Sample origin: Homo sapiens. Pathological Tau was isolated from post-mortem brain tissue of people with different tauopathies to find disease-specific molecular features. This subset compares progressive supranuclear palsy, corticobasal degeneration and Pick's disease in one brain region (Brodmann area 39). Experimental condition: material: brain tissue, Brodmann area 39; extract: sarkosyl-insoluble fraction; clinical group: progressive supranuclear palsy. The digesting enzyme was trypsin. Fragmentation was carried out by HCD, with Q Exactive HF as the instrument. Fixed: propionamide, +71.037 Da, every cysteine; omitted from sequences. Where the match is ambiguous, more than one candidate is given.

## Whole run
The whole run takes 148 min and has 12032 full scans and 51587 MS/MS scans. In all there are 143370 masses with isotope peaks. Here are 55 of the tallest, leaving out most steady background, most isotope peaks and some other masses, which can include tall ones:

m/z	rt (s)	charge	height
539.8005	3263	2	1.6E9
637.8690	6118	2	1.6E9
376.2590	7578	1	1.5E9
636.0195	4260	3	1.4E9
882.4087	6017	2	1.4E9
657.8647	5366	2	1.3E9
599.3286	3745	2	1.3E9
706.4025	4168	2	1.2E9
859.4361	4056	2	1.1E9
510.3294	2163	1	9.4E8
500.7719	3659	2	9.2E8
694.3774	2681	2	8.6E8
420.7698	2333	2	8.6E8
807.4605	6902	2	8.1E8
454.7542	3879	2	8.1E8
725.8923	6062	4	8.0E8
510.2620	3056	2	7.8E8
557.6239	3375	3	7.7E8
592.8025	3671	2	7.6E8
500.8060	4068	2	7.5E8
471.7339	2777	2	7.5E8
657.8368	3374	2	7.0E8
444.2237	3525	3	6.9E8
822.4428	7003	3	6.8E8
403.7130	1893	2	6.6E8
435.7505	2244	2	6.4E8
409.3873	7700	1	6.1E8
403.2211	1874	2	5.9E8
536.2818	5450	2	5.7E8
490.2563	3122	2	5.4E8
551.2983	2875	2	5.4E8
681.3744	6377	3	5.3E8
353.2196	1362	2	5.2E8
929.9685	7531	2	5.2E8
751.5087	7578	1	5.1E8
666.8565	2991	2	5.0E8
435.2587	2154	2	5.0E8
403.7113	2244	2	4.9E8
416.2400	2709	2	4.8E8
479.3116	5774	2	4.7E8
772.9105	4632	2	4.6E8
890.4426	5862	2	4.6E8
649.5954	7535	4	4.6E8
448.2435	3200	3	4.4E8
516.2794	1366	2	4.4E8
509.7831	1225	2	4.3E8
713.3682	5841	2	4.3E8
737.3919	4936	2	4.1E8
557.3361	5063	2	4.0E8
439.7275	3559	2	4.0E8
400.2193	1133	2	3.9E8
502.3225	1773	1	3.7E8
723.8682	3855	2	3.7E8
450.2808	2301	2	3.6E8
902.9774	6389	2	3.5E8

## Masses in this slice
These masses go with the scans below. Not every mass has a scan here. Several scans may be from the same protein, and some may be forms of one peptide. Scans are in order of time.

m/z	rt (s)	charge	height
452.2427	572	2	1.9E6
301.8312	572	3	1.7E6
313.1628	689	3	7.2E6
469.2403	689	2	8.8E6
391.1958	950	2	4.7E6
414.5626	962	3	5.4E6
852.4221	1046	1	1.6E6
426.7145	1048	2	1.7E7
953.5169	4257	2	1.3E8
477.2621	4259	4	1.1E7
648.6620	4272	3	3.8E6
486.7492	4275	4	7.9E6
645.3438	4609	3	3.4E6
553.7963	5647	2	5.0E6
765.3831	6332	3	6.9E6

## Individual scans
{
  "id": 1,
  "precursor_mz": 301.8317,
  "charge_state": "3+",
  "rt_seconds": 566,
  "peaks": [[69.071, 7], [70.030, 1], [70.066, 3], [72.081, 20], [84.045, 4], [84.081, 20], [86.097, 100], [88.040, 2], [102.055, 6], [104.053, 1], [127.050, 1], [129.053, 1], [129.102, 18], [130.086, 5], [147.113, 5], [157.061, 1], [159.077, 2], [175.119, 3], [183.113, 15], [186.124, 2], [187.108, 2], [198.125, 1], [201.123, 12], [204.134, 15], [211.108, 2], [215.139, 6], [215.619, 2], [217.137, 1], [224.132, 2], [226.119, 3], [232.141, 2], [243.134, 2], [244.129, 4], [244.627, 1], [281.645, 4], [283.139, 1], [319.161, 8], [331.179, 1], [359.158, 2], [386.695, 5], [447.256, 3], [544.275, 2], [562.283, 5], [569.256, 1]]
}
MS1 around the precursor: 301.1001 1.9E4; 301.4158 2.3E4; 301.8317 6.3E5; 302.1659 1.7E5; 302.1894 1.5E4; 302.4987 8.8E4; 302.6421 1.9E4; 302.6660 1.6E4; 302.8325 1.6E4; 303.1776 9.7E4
Assigned peaks:
72.081 → imm(V)
84.045 → imm(E-H2O)
84.081 → imm(K-NH3)
86.097 → imm(L/I)
88.040 → imm(D)
102.055 → imm(E)
129.102 → y1-H2O
130.086 → y1-NH3
147.113 → y1
186.124 → y2-H2O
187.108 → y2-NH3
204.134 → y2
215.139 → a2
215.619 → y4-NH3++
224.132 → y4++
243.134 → b2
244.129 → internal DK
281.645 → y5++
319.161 → y3
331.179 → y6++
359.158 → internal DKN[Deamidated]
386.695 → y7-H2O++
447.256 → y4
544.275 → y5-H2O
562.283 → y5
Ranking:
1. IEVDKN[Deamidated]GK [99%]
From: Versican core protein (VCAN, P13611)

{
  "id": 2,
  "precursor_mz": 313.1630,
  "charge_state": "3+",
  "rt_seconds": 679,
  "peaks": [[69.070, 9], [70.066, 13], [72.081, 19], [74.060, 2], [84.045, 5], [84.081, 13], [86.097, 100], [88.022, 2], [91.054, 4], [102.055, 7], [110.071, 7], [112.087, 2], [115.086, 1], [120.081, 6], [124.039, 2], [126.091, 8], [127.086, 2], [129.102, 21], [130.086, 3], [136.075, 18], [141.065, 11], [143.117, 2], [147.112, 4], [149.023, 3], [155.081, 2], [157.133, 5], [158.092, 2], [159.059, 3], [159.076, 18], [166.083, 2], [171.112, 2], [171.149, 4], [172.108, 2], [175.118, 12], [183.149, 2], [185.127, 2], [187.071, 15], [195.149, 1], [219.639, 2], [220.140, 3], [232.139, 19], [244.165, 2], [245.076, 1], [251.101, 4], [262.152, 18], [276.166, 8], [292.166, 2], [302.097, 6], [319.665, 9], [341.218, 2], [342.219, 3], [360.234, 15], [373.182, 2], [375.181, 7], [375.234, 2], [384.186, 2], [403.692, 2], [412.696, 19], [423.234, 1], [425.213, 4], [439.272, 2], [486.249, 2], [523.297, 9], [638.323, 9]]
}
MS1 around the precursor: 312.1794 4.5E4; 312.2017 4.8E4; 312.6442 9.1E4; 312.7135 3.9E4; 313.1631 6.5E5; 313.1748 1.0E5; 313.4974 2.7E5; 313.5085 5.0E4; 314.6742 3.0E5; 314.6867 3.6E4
Assigned peaks:
84.081 → imm(K-NH3)
86.097 → imm(L/I)
112.087 → imm(R-NH3)
136.075 → imm(Y)
143.117 → a2
158.092 → y1-NH3
159.076 → internal GQ[Deamidated]-CO
171.112 → b2
172.108 → y3-NH3++
175.118 → y1
187.071 → internal GQ[Deamidated]
232.139 → y2
245.076 → internal Q[Deamidated]D
262.152 → y4++
292.166 → internal YK
302.097 → internal GQ[Deamidated]D
319.665 → y5++
360.234 → y3
373.182 → b7-H2O++
375.181 → y6-H2O++
384.186 → y6++
403.692 → y7-H2O++
412.696 → y7++
523.297 → y4
638.323 → y5
Ranking:
1. IGQ[Deamidated]DYKGR [99%]
From: Versican core protein (VCAN, P13611)

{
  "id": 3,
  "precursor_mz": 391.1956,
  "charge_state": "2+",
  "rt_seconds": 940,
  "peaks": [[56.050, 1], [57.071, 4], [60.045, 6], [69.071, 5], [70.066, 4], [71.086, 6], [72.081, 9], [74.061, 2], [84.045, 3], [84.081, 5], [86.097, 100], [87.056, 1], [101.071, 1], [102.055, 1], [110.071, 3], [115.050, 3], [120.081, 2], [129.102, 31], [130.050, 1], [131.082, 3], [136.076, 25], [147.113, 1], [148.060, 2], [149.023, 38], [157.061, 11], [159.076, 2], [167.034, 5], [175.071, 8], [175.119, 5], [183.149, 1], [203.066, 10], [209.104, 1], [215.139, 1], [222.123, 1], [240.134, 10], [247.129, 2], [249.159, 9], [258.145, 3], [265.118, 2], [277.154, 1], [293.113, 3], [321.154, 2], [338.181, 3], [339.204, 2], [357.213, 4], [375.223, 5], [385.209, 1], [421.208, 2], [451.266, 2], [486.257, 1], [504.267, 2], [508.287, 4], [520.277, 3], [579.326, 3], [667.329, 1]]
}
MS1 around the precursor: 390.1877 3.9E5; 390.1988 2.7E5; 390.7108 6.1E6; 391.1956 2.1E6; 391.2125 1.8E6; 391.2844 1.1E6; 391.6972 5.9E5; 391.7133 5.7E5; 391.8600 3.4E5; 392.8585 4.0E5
Assigned peaks:
60.045 → a1
86.097 → imm(L/I)
136.076 → imm(Y)
175.071 → a2
175.119 → y1
203.066 → b2
249.159 → internal LY-CO
277.154 → internal LY
321.154 → y2-NH3
338.181 → y2
451.266 → y3
508.287 → y4
579.326 → y5
Ranking:
1. SDAGLYR [70%]
From: Versican core protein (VCAN, P13611) (or a close relative), if the peptide is right

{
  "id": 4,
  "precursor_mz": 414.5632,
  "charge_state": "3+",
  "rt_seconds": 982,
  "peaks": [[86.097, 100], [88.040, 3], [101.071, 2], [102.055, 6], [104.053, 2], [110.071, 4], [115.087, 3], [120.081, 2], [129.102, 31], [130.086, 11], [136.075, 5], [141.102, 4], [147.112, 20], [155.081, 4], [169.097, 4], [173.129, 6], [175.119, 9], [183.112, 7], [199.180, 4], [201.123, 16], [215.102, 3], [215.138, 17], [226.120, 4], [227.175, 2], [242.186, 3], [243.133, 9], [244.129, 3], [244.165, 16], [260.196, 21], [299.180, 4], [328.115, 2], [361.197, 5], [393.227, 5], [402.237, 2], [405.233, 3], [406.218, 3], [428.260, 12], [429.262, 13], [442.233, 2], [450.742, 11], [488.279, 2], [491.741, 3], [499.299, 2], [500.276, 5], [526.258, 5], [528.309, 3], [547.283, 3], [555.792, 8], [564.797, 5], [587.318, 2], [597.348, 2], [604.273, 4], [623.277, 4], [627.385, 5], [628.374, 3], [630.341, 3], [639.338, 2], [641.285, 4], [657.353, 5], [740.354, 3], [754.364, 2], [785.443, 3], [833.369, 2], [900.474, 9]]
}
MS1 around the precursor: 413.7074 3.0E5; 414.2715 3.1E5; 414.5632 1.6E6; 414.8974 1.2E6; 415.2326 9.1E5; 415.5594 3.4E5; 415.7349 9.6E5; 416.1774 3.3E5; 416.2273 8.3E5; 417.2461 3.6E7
Against scan 1, this peptide measures about 338.19 Da heavier. Recurring here: that scan's b2 and y1. Moved by the same mass, divided by the ion's charge: that scan's y3 to 657.353 (y6 here), y4 to 785.443 (y7 here), y4++ to 393.227 (y7++ here), y5 to 900.474 (y8 here), y5++ to 450.742 (y8++ here).
Assigned peaks:
86.097 → imm(L/I)
88.040 → imm(D)
102.055 → imm(E)
129.102 → y1-H2O
130.086 → y1-NH3
147.112 → y1
215.102 → internal VD
215.138 → a2
226.120 → internal KN[Ammonia-loss]
242.186 → y2-H2O
243.133 → b2
244.129 → internal DK
260.196 → y2
393.227 → y7++
442.233 → y8-NH3++
450.742 → y8++
491.741 → b9++
500.276 → y9++
555.792 → y10-H2O++
564.797 → y10++
639.338 → y6-H2O
657.353 → y6
785.443 → y7
900.474 → y8
Ranking:
1. IEVDKN[Ammonia-loss]GKDLK [70%]
From: Versican core protein (VCAN, P13611), if the peptide is right

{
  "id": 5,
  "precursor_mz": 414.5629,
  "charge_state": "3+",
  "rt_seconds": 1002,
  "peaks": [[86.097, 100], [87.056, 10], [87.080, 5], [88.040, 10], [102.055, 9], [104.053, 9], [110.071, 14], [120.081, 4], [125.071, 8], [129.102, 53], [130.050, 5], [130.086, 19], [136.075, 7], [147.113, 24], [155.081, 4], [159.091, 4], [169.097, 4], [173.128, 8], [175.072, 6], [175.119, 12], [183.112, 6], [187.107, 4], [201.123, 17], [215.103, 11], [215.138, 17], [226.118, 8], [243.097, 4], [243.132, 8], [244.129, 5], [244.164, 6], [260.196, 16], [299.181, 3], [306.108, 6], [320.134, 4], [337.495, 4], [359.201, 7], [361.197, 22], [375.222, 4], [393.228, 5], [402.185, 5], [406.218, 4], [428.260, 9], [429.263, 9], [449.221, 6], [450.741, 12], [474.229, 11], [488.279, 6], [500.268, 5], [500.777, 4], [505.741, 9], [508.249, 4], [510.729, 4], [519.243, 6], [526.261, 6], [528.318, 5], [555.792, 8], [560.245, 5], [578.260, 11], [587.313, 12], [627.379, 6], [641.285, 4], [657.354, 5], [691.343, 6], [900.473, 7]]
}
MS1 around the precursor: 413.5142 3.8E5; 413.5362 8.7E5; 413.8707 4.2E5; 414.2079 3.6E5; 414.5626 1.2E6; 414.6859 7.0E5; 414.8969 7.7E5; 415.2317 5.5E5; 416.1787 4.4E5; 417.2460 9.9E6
Compared with scan 1, this peptide measures about 338.19 Da heavier. Shared peaks include scan 1's b2 and y1. Moved by the same mass, divided by the ion's charge: scan 1's y3 to 657.354 (y6 here), y4++ to 393.228 (y7++ here), y5 to 900.473 (y8 here), y5++ to 450.741 (y8++ here).
Assigned peaks:
86.097 → imm(L/I)
88.040 → imm(D)
102.055 → imm(E)
129.102 → y1-H2O
130.086 → y1-NH3
147.113 → y1
215.138 → a2
243.132 → b2
260.196 → y2
375.222 → y3
393.228 → y7++
450.741 → y8++
555.792 → y10-H2O++
657.354 → y6
900.473 → y8
Ranking:
1. IEVDKN[Ammonia-loss]GKDLK [70%]
From: Versican core protein (VCAN, P13611), if the peptide is right

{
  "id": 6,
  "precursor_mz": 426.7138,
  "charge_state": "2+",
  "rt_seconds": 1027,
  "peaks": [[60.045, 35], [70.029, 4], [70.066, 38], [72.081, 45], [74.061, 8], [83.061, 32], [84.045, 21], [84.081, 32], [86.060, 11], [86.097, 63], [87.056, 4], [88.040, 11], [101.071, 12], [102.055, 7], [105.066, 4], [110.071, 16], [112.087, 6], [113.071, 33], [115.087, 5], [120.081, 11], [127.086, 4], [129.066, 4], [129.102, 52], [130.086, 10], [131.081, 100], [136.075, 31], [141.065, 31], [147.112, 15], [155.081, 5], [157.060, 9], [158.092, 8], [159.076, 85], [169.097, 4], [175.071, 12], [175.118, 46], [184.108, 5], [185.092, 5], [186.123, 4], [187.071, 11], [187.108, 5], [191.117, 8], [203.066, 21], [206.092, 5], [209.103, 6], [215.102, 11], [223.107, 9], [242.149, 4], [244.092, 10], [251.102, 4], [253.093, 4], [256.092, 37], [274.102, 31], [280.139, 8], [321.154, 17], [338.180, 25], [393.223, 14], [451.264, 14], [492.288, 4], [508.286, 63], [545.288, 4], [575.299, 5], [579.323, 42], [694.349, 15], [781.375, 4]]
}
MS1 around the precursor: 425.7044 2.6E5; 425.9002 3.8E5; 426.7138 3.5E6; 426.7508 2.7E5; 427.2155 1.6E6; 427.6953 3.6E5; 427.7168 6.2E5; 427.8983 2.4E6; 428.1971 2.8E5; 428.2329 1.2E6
Assigned peaks:
60.045 → imm(S)
86.097 → imm(L/I)
88.040 → imm(D)
101.071 → internal AG-CO
112.087 → imm(R-NH3)
129.066 → internal AG
131.081 → a2
136.075 → imm(Y)
141.065 → b2-H2O
158.092 → y1-NH3
159.076 → b2
175.071 → internal SD-CO
175.118 → y1
187.071 → internal DA
203.066 → internal SD
242.149 → internal AGL
244.092 → internal DAG
256.092 → b3-H2O
274.102 → b3
321.154 → y2-NH3
338.180 → y2
451.264 → y3
508.286 → y4
579.323 → y5
694.349 → y6
781.375 → y7
Ranking:
1. ASDAGLYR [99%]
From: Versican core protein (VCAN, P13611)

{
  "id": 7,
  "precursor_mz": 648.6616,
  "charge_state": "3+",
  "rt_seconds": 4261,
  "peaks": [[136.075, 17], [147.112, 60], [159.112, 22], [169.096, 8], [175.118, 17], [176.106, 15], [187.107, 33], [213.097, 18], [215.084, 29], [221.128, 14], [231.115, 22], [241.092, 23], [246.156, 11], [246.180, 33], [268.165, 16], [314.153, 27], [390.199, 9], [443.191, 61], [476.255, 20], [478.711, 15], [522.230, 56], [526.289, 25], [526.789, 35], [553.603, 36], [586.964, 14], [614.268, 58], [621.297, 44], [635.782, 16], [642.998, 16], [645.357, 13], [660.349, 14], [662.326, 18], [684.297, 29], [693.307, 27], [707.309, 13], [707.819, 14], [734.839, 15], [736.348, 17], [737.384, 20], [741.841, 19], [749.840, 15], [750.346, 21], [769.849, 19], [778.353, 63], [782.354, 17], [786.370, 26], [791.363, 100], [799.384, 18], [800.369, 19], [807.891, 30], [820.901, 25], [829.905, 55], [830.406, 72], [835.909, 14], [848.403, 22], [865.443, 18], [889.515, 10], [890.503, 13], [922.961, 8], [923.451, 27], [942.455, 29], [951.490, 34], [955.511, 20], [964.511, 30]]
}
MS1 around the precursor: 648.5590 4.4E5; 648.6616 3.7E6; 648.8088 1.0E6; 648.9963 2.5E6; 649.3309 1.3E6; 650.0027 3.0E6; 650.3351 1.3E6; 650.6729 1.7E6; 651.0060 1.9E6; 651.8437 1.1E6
Assigned peaks:
147.112 → y1
159.112 → a2
169.096 → b2-H2O
187.107 → b2
246.180 → y2
268.165 → b3-H2O
443.191 → b8++
478.711 → b9++
553.603 → y16+++
614.268 → b12++
662.326 → y13++
684.297 → b14-H2O++
693.307 → b14++
749.840 → b15++
750.346 → b15++ isotope
791.363 → b16-H2O++
800.369 → b16++
820.901 → y16-H2O++
829.905 → y16++
830.406 → y16++ isotope
922.961 → y18++
Ranking:
1. VSVPTHPEAVGDASLTVVK with a calcium ion in place of two protons (+37.947 Da); the site is not settled [90%]
From: Versican core protein (VCAN, P13611)

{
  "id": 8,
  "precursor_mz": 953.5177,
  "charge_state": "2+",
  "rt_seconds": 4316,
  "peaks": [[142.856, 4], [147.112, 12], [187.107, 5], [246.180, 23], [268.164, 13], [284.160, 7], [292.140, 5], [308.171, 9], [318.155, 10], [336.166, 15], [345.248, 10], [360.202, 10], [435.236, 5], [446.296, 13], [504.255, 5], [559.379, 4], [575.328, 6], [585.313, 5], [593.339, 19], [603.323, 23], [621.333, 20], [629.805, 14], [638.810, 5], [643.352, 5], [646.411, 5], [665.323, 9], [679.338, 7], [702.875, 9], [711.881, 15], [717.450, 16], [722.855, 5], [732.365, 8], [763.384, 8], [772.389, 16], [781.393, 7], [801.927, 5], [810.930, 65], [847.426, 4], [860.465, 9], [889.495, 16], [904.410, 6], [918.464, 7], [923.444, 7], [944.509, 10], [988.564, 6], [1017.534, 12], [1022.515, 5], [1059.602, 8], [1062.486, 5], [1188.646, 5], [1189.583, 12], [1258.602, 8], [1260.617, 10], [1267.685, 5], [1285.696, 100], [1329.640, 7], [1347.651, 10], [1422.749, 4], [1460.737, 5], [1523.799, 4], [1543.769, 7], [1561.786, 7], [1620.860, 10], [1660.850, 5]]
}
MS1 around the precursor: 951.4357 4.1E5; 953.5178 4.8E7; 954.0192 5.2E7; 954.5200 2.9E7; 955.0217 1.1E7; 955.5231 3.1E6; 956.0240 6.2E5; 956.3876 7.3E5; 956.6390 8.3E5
Against scan 7, the neutral mass is about 37.94 Da lighter. Recurring here: that scan's b2, y1 and y2. Moved by the same mass, divided by the ion's charge: scan 7's b16++ to 781.393, y13++ to 643.352, y16++ to 810.930.
Assigned peaks:
147.112 → y1
187.107 → b2
246.180 → y2
268.164 → b3-H2O
284.160 → internal SVP
318.155 → internal PTH-H2O
336.166 → internal PTH
345.248 → y3
435.236 → internal VPTH
446.296 → y4
559.379 → y5
593.339 → a6
603.323 → b6-H2O
621.333 → b6
643.352 → y13++
646.411 → y6
665.323 → b14-H2O++
702.875 → y14-H2O++
711.881 → y14++
717.450 → y7
772.389 → b16-H2O++
781.393 → b16++
801.927 → y16-H2O++
810.930 → y16++
847.426 → b8
860.465 → y17++
889.495 → y9
918.464 → b9
944.509 → parent-H2O++
988.564 → y10
1017.534 → b10
1059.602 → y11
1188.646 → y12
1189.583 → b12
1260.617 → b13
1267.685 → y13-H2O
1285.696 → y13
1329.640 → b14-H2O
1347.651 → b14
1422.749 → y14
1460.737 → b15
1523.799 → y15
1543.769 → b16-H2O
1561.786 → b16
1620.860 → y16
1660.850 → b17
Ranking:
1. VSVPTHPEAVGDASLTVVK [99%]
From: Versican core protein (VCAN, P13611)

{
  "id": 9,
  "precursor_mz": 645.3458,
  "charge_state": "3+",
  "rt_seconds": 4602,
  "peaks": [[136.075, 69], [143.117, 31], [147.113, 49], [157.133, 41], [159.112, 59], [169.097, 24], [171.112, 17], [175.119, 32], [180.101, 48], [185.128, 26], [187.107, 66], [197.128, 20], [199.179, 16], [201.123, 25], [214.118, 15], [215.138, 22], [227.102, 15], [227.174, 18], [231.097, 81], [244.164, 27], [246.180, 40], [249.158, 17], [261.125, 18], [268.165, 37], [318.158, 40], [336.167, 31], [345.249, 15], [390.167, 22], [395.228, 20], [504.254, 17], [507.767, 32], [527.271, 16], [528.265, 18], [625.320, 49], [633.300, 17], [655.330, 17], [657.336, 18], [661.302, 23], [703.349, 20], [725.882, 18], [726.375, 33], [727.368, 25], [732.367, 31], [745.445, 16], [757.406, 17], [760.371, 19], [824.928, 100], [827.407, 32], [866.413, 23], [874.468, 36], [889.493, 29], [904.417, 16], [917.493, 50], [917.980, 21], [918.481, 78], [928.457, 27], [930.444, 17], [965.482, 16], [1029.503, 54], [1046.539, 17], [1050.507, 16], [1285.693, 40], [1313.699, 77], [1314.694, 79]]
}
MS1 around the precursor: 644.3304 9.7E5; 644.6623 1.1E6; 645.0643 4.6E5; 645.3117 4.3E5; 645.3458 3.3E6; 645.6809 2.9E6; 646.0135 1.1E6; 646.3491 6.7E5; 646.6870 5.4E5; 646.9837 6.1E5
Relative to scan 8, the neutral mass is about 27.99 Da heavier. Shared peaks include scan 8's b2, y1, y2 and y3. Moved by the same mass, divided by the ion's charge: scan 8's y7 to 745.445, y9 to 917.493, y13 to 1313.699, y14++ to 725.882, y16++ to 824.928.
Assigned peaks:
147.113 → y1
159.112 → a2
169.097 → b2-H2O
187.107 → b2
215.138 → y4-NH3++
246.180 → y2
268.165 → b3-H2O
318.158 → internal PTH-H2O
336.167 → internal PTH
345.249 → y3
633.300 → internal PTHPEA
725.882 → y14++
745.445 → y7
824.928 → y16++
874.468 → y17++
917.493 → y9
917.980 → y18++
1313.699 → y13
1314.694 → y13 isotope
Ranking:
1. VSVPTHPEAVGDAS[Formyl]LTVVK [65%]
2. VSVPTHPEAVGDASLT[Formyl]VVK [20%]
The doubt is over which residue is modified.
From: Versican core protein (VCAN, P13611)

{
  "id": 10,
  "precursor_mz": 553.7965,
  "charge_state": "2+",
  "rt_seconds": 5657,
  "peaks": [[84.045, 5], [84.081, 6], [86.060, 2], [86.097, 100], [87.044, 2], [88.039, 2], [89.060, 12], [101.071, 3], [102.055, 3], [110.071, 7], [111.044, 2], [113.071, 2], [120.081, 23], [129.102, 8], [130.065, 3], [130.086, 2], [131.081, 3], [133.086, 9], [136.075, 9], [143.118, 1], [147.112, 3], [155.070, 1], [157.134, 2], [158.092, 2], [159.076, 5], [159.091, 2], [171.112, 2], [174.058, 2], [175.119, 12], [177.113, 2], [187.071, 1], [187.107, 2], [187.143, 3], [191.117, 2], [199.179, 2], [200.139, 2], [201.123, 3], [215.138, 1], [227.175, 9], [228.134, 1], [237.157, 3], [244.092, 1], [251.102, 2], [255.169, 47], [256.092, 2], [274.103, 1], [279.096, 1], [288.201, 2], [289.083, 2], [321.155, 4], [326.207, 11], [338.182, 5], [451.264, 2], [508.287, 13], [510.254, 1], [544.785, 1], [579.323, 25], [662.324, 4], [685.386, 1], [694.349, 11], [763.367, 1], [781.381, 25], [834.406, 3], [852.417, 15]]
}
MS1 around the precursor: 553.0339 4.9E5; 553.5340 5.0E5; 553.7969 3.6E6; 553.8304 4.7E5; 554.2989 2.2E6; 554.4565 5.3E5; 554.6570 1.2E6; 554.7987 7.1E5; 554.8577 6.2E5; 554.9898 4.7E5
Relative to scan 6, this peptide measures about 254.17 Da heavier. The peaks in common include that scan's y1, y2, y3, y4, y5, y6 and y7.
Assigned peaks:
86.097 → imm(L/I)
88.039 → imm(D)
131.081 → internal AS-CO
136.075 → imm(Y)
143.118 → internal GL-CO
158.092 → y1-NH3
159.076 → internal AS
171.112 → internal GL
175.119 → y1
187.071 → internal DA
227.175 → a2
237.157 → b2-H2O
244.092 → internal DAG
255.169 → b2
256.092 → internal ASD-H2O
274.103 → internal ASD
321.155 → y2-NH3
326.207 → b3
338.182 → y2
451.264 → y3
508.287 → y4
510.254 → b5-H2O
544.785 → parent-H2O++
579.323 → y5
694.349 → y6
763.367 → y7-H2O
781.381 → y7
834.406 → y8-H2O
852.417 → y8
Ranking:
1. [Formyl]-LLASDAGLYR [85%]
From: Versican core protein (VCAN, P13611)

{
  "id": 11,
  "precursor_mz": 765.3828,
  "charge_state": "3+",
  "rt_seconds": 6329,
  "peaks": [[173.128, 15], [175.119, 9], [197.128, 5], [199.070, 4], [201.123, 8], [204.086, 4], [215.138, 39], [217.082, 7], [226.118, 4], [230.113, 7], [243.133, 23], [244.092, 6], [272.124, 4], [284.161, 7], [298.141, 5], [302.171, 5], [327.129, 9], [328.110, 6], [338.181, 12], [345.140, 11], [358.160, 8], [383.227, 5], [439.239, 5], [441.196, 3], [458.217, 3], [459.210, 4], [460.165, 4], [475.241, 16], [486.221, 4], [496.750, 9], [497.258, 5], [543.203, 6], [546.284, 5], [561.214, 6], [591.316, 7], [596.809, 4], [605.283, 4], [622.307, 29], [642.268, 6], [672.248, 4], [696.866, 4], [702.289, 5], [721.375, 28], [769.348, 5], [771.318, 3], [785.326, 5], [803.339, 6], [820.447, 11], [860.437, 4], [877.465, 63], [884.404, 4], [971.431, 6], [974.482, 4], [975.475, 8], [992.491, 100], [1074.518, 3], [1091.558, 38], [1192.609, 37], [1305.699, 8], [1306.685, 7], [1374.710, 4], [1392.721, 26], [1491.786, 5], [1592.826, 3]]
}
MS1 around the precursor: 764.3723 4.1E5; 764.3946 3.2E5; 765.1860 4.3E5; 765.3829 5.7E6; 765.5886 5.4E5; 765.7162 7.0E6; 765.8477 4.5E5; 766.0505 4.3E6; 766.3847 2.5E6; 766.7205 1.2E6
Assigned peaks:
173.128 → internal TV-CO
175.119 → y1
199.070 → internal DT-H2O
201.123 → internal TV
215.138 → a2
217.082 → internal DT
230.113 → internal TQ
243.133 → b2
244.092 → internal QD
272.124 → internal VDG
284.161 → internal SLT-H2O
302.171 → internal SLT
327.129 → internal DTQ-H2O
338.181 → y2
345.140 → internal DTQ
358.160 → b3
439.239 → y7++
441.196 → b4-H2O
458.217 → y3-NH3
459.210 → b4
460.165 → internal DTQD
475.241 → y3
496.750 → y8++
546.284 → y9++
596.809 → y10++
605.283 → y4-NH3
622.307 → y4
696.866 → y12++
702.289 → b6
721.375 → y5
785.326 → b7-H2O
803.339 → b7
820.447 → y6
860.437 → y7-NH3
877.465 → y7
884.404 → b8-H2O
971.431 → b9-H2O
974.482 → y8-H2O
975.475 → y8-NH3
992.491 → y8
1091.558 → y9
1192.609 → y10
1305.699 → y11
1374.710 → y12-H2O
1392.721 → y12
1491.786 → y13
1592.826 → y14
Ranking:
1. IEDTQDTVSLTVDGVVFHYR [99%]
From: Versican core protein (VCAN, P13611)

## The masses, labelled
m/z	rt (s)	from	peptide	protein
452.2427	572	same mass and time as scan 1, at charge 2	IEVDKN[Deamidated]GK	VCAN
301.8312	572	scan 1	IEVDKN[Deamidated]GK	VCAN
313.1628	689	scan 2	IGQ[Deamidated]DYKGR	VCAN
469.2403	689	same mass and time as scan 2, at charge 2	IGQ[Deamidated]DYKGR	VCAN
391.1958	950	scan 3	SDAGLYR (uncertain)	VCAN (or a close relative), if the peptide is right
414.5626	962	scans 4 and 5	IEVDKN[Ammonia-loss]GKDLK (uncertain)	VCAN, if the peptide is right
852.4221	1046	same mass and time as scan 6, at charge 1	ASDAGLYR	VCAN
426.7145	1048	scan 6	ASDAGLYR	VCAN
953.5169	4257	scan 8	VSVPTHPEAVGDASLTVVK	VCAN
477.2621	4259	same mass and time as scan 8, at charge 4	VSVPTHPEAVGDASLTVVK	VCAN
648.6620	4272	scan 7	VSVPTHPEAVGDASLTVVK + a calcium ion in place of two protons (+37.947 Da) (site open)	VCAN
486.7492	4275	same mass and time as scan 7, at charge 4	VSVPTHPEAVGDASLTVVK and a calcium ion in place of two protons (+37.947 Da), position not fixed by the fragments	VCAN
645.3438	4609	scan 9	VSVPTHPEAVGDAS[Formyl]LTVVK (site uncertain)	VCAN
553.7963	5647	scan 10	[Formyl]-LLASDAGLYR	VCAN
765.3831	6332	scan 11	IEDTQDTVSLTVDGVVFHYR	VCAN

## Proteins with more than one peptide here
- Scans 1, 2, 6, 7, 8, 9, 10 and 11: 6 peptides of Versican core protein (VCAN, P13611). These scans cover residues 69-76, 93-129 and 136-155 of its 3396 residues. Scans 3, 4 and 5 may belong here too.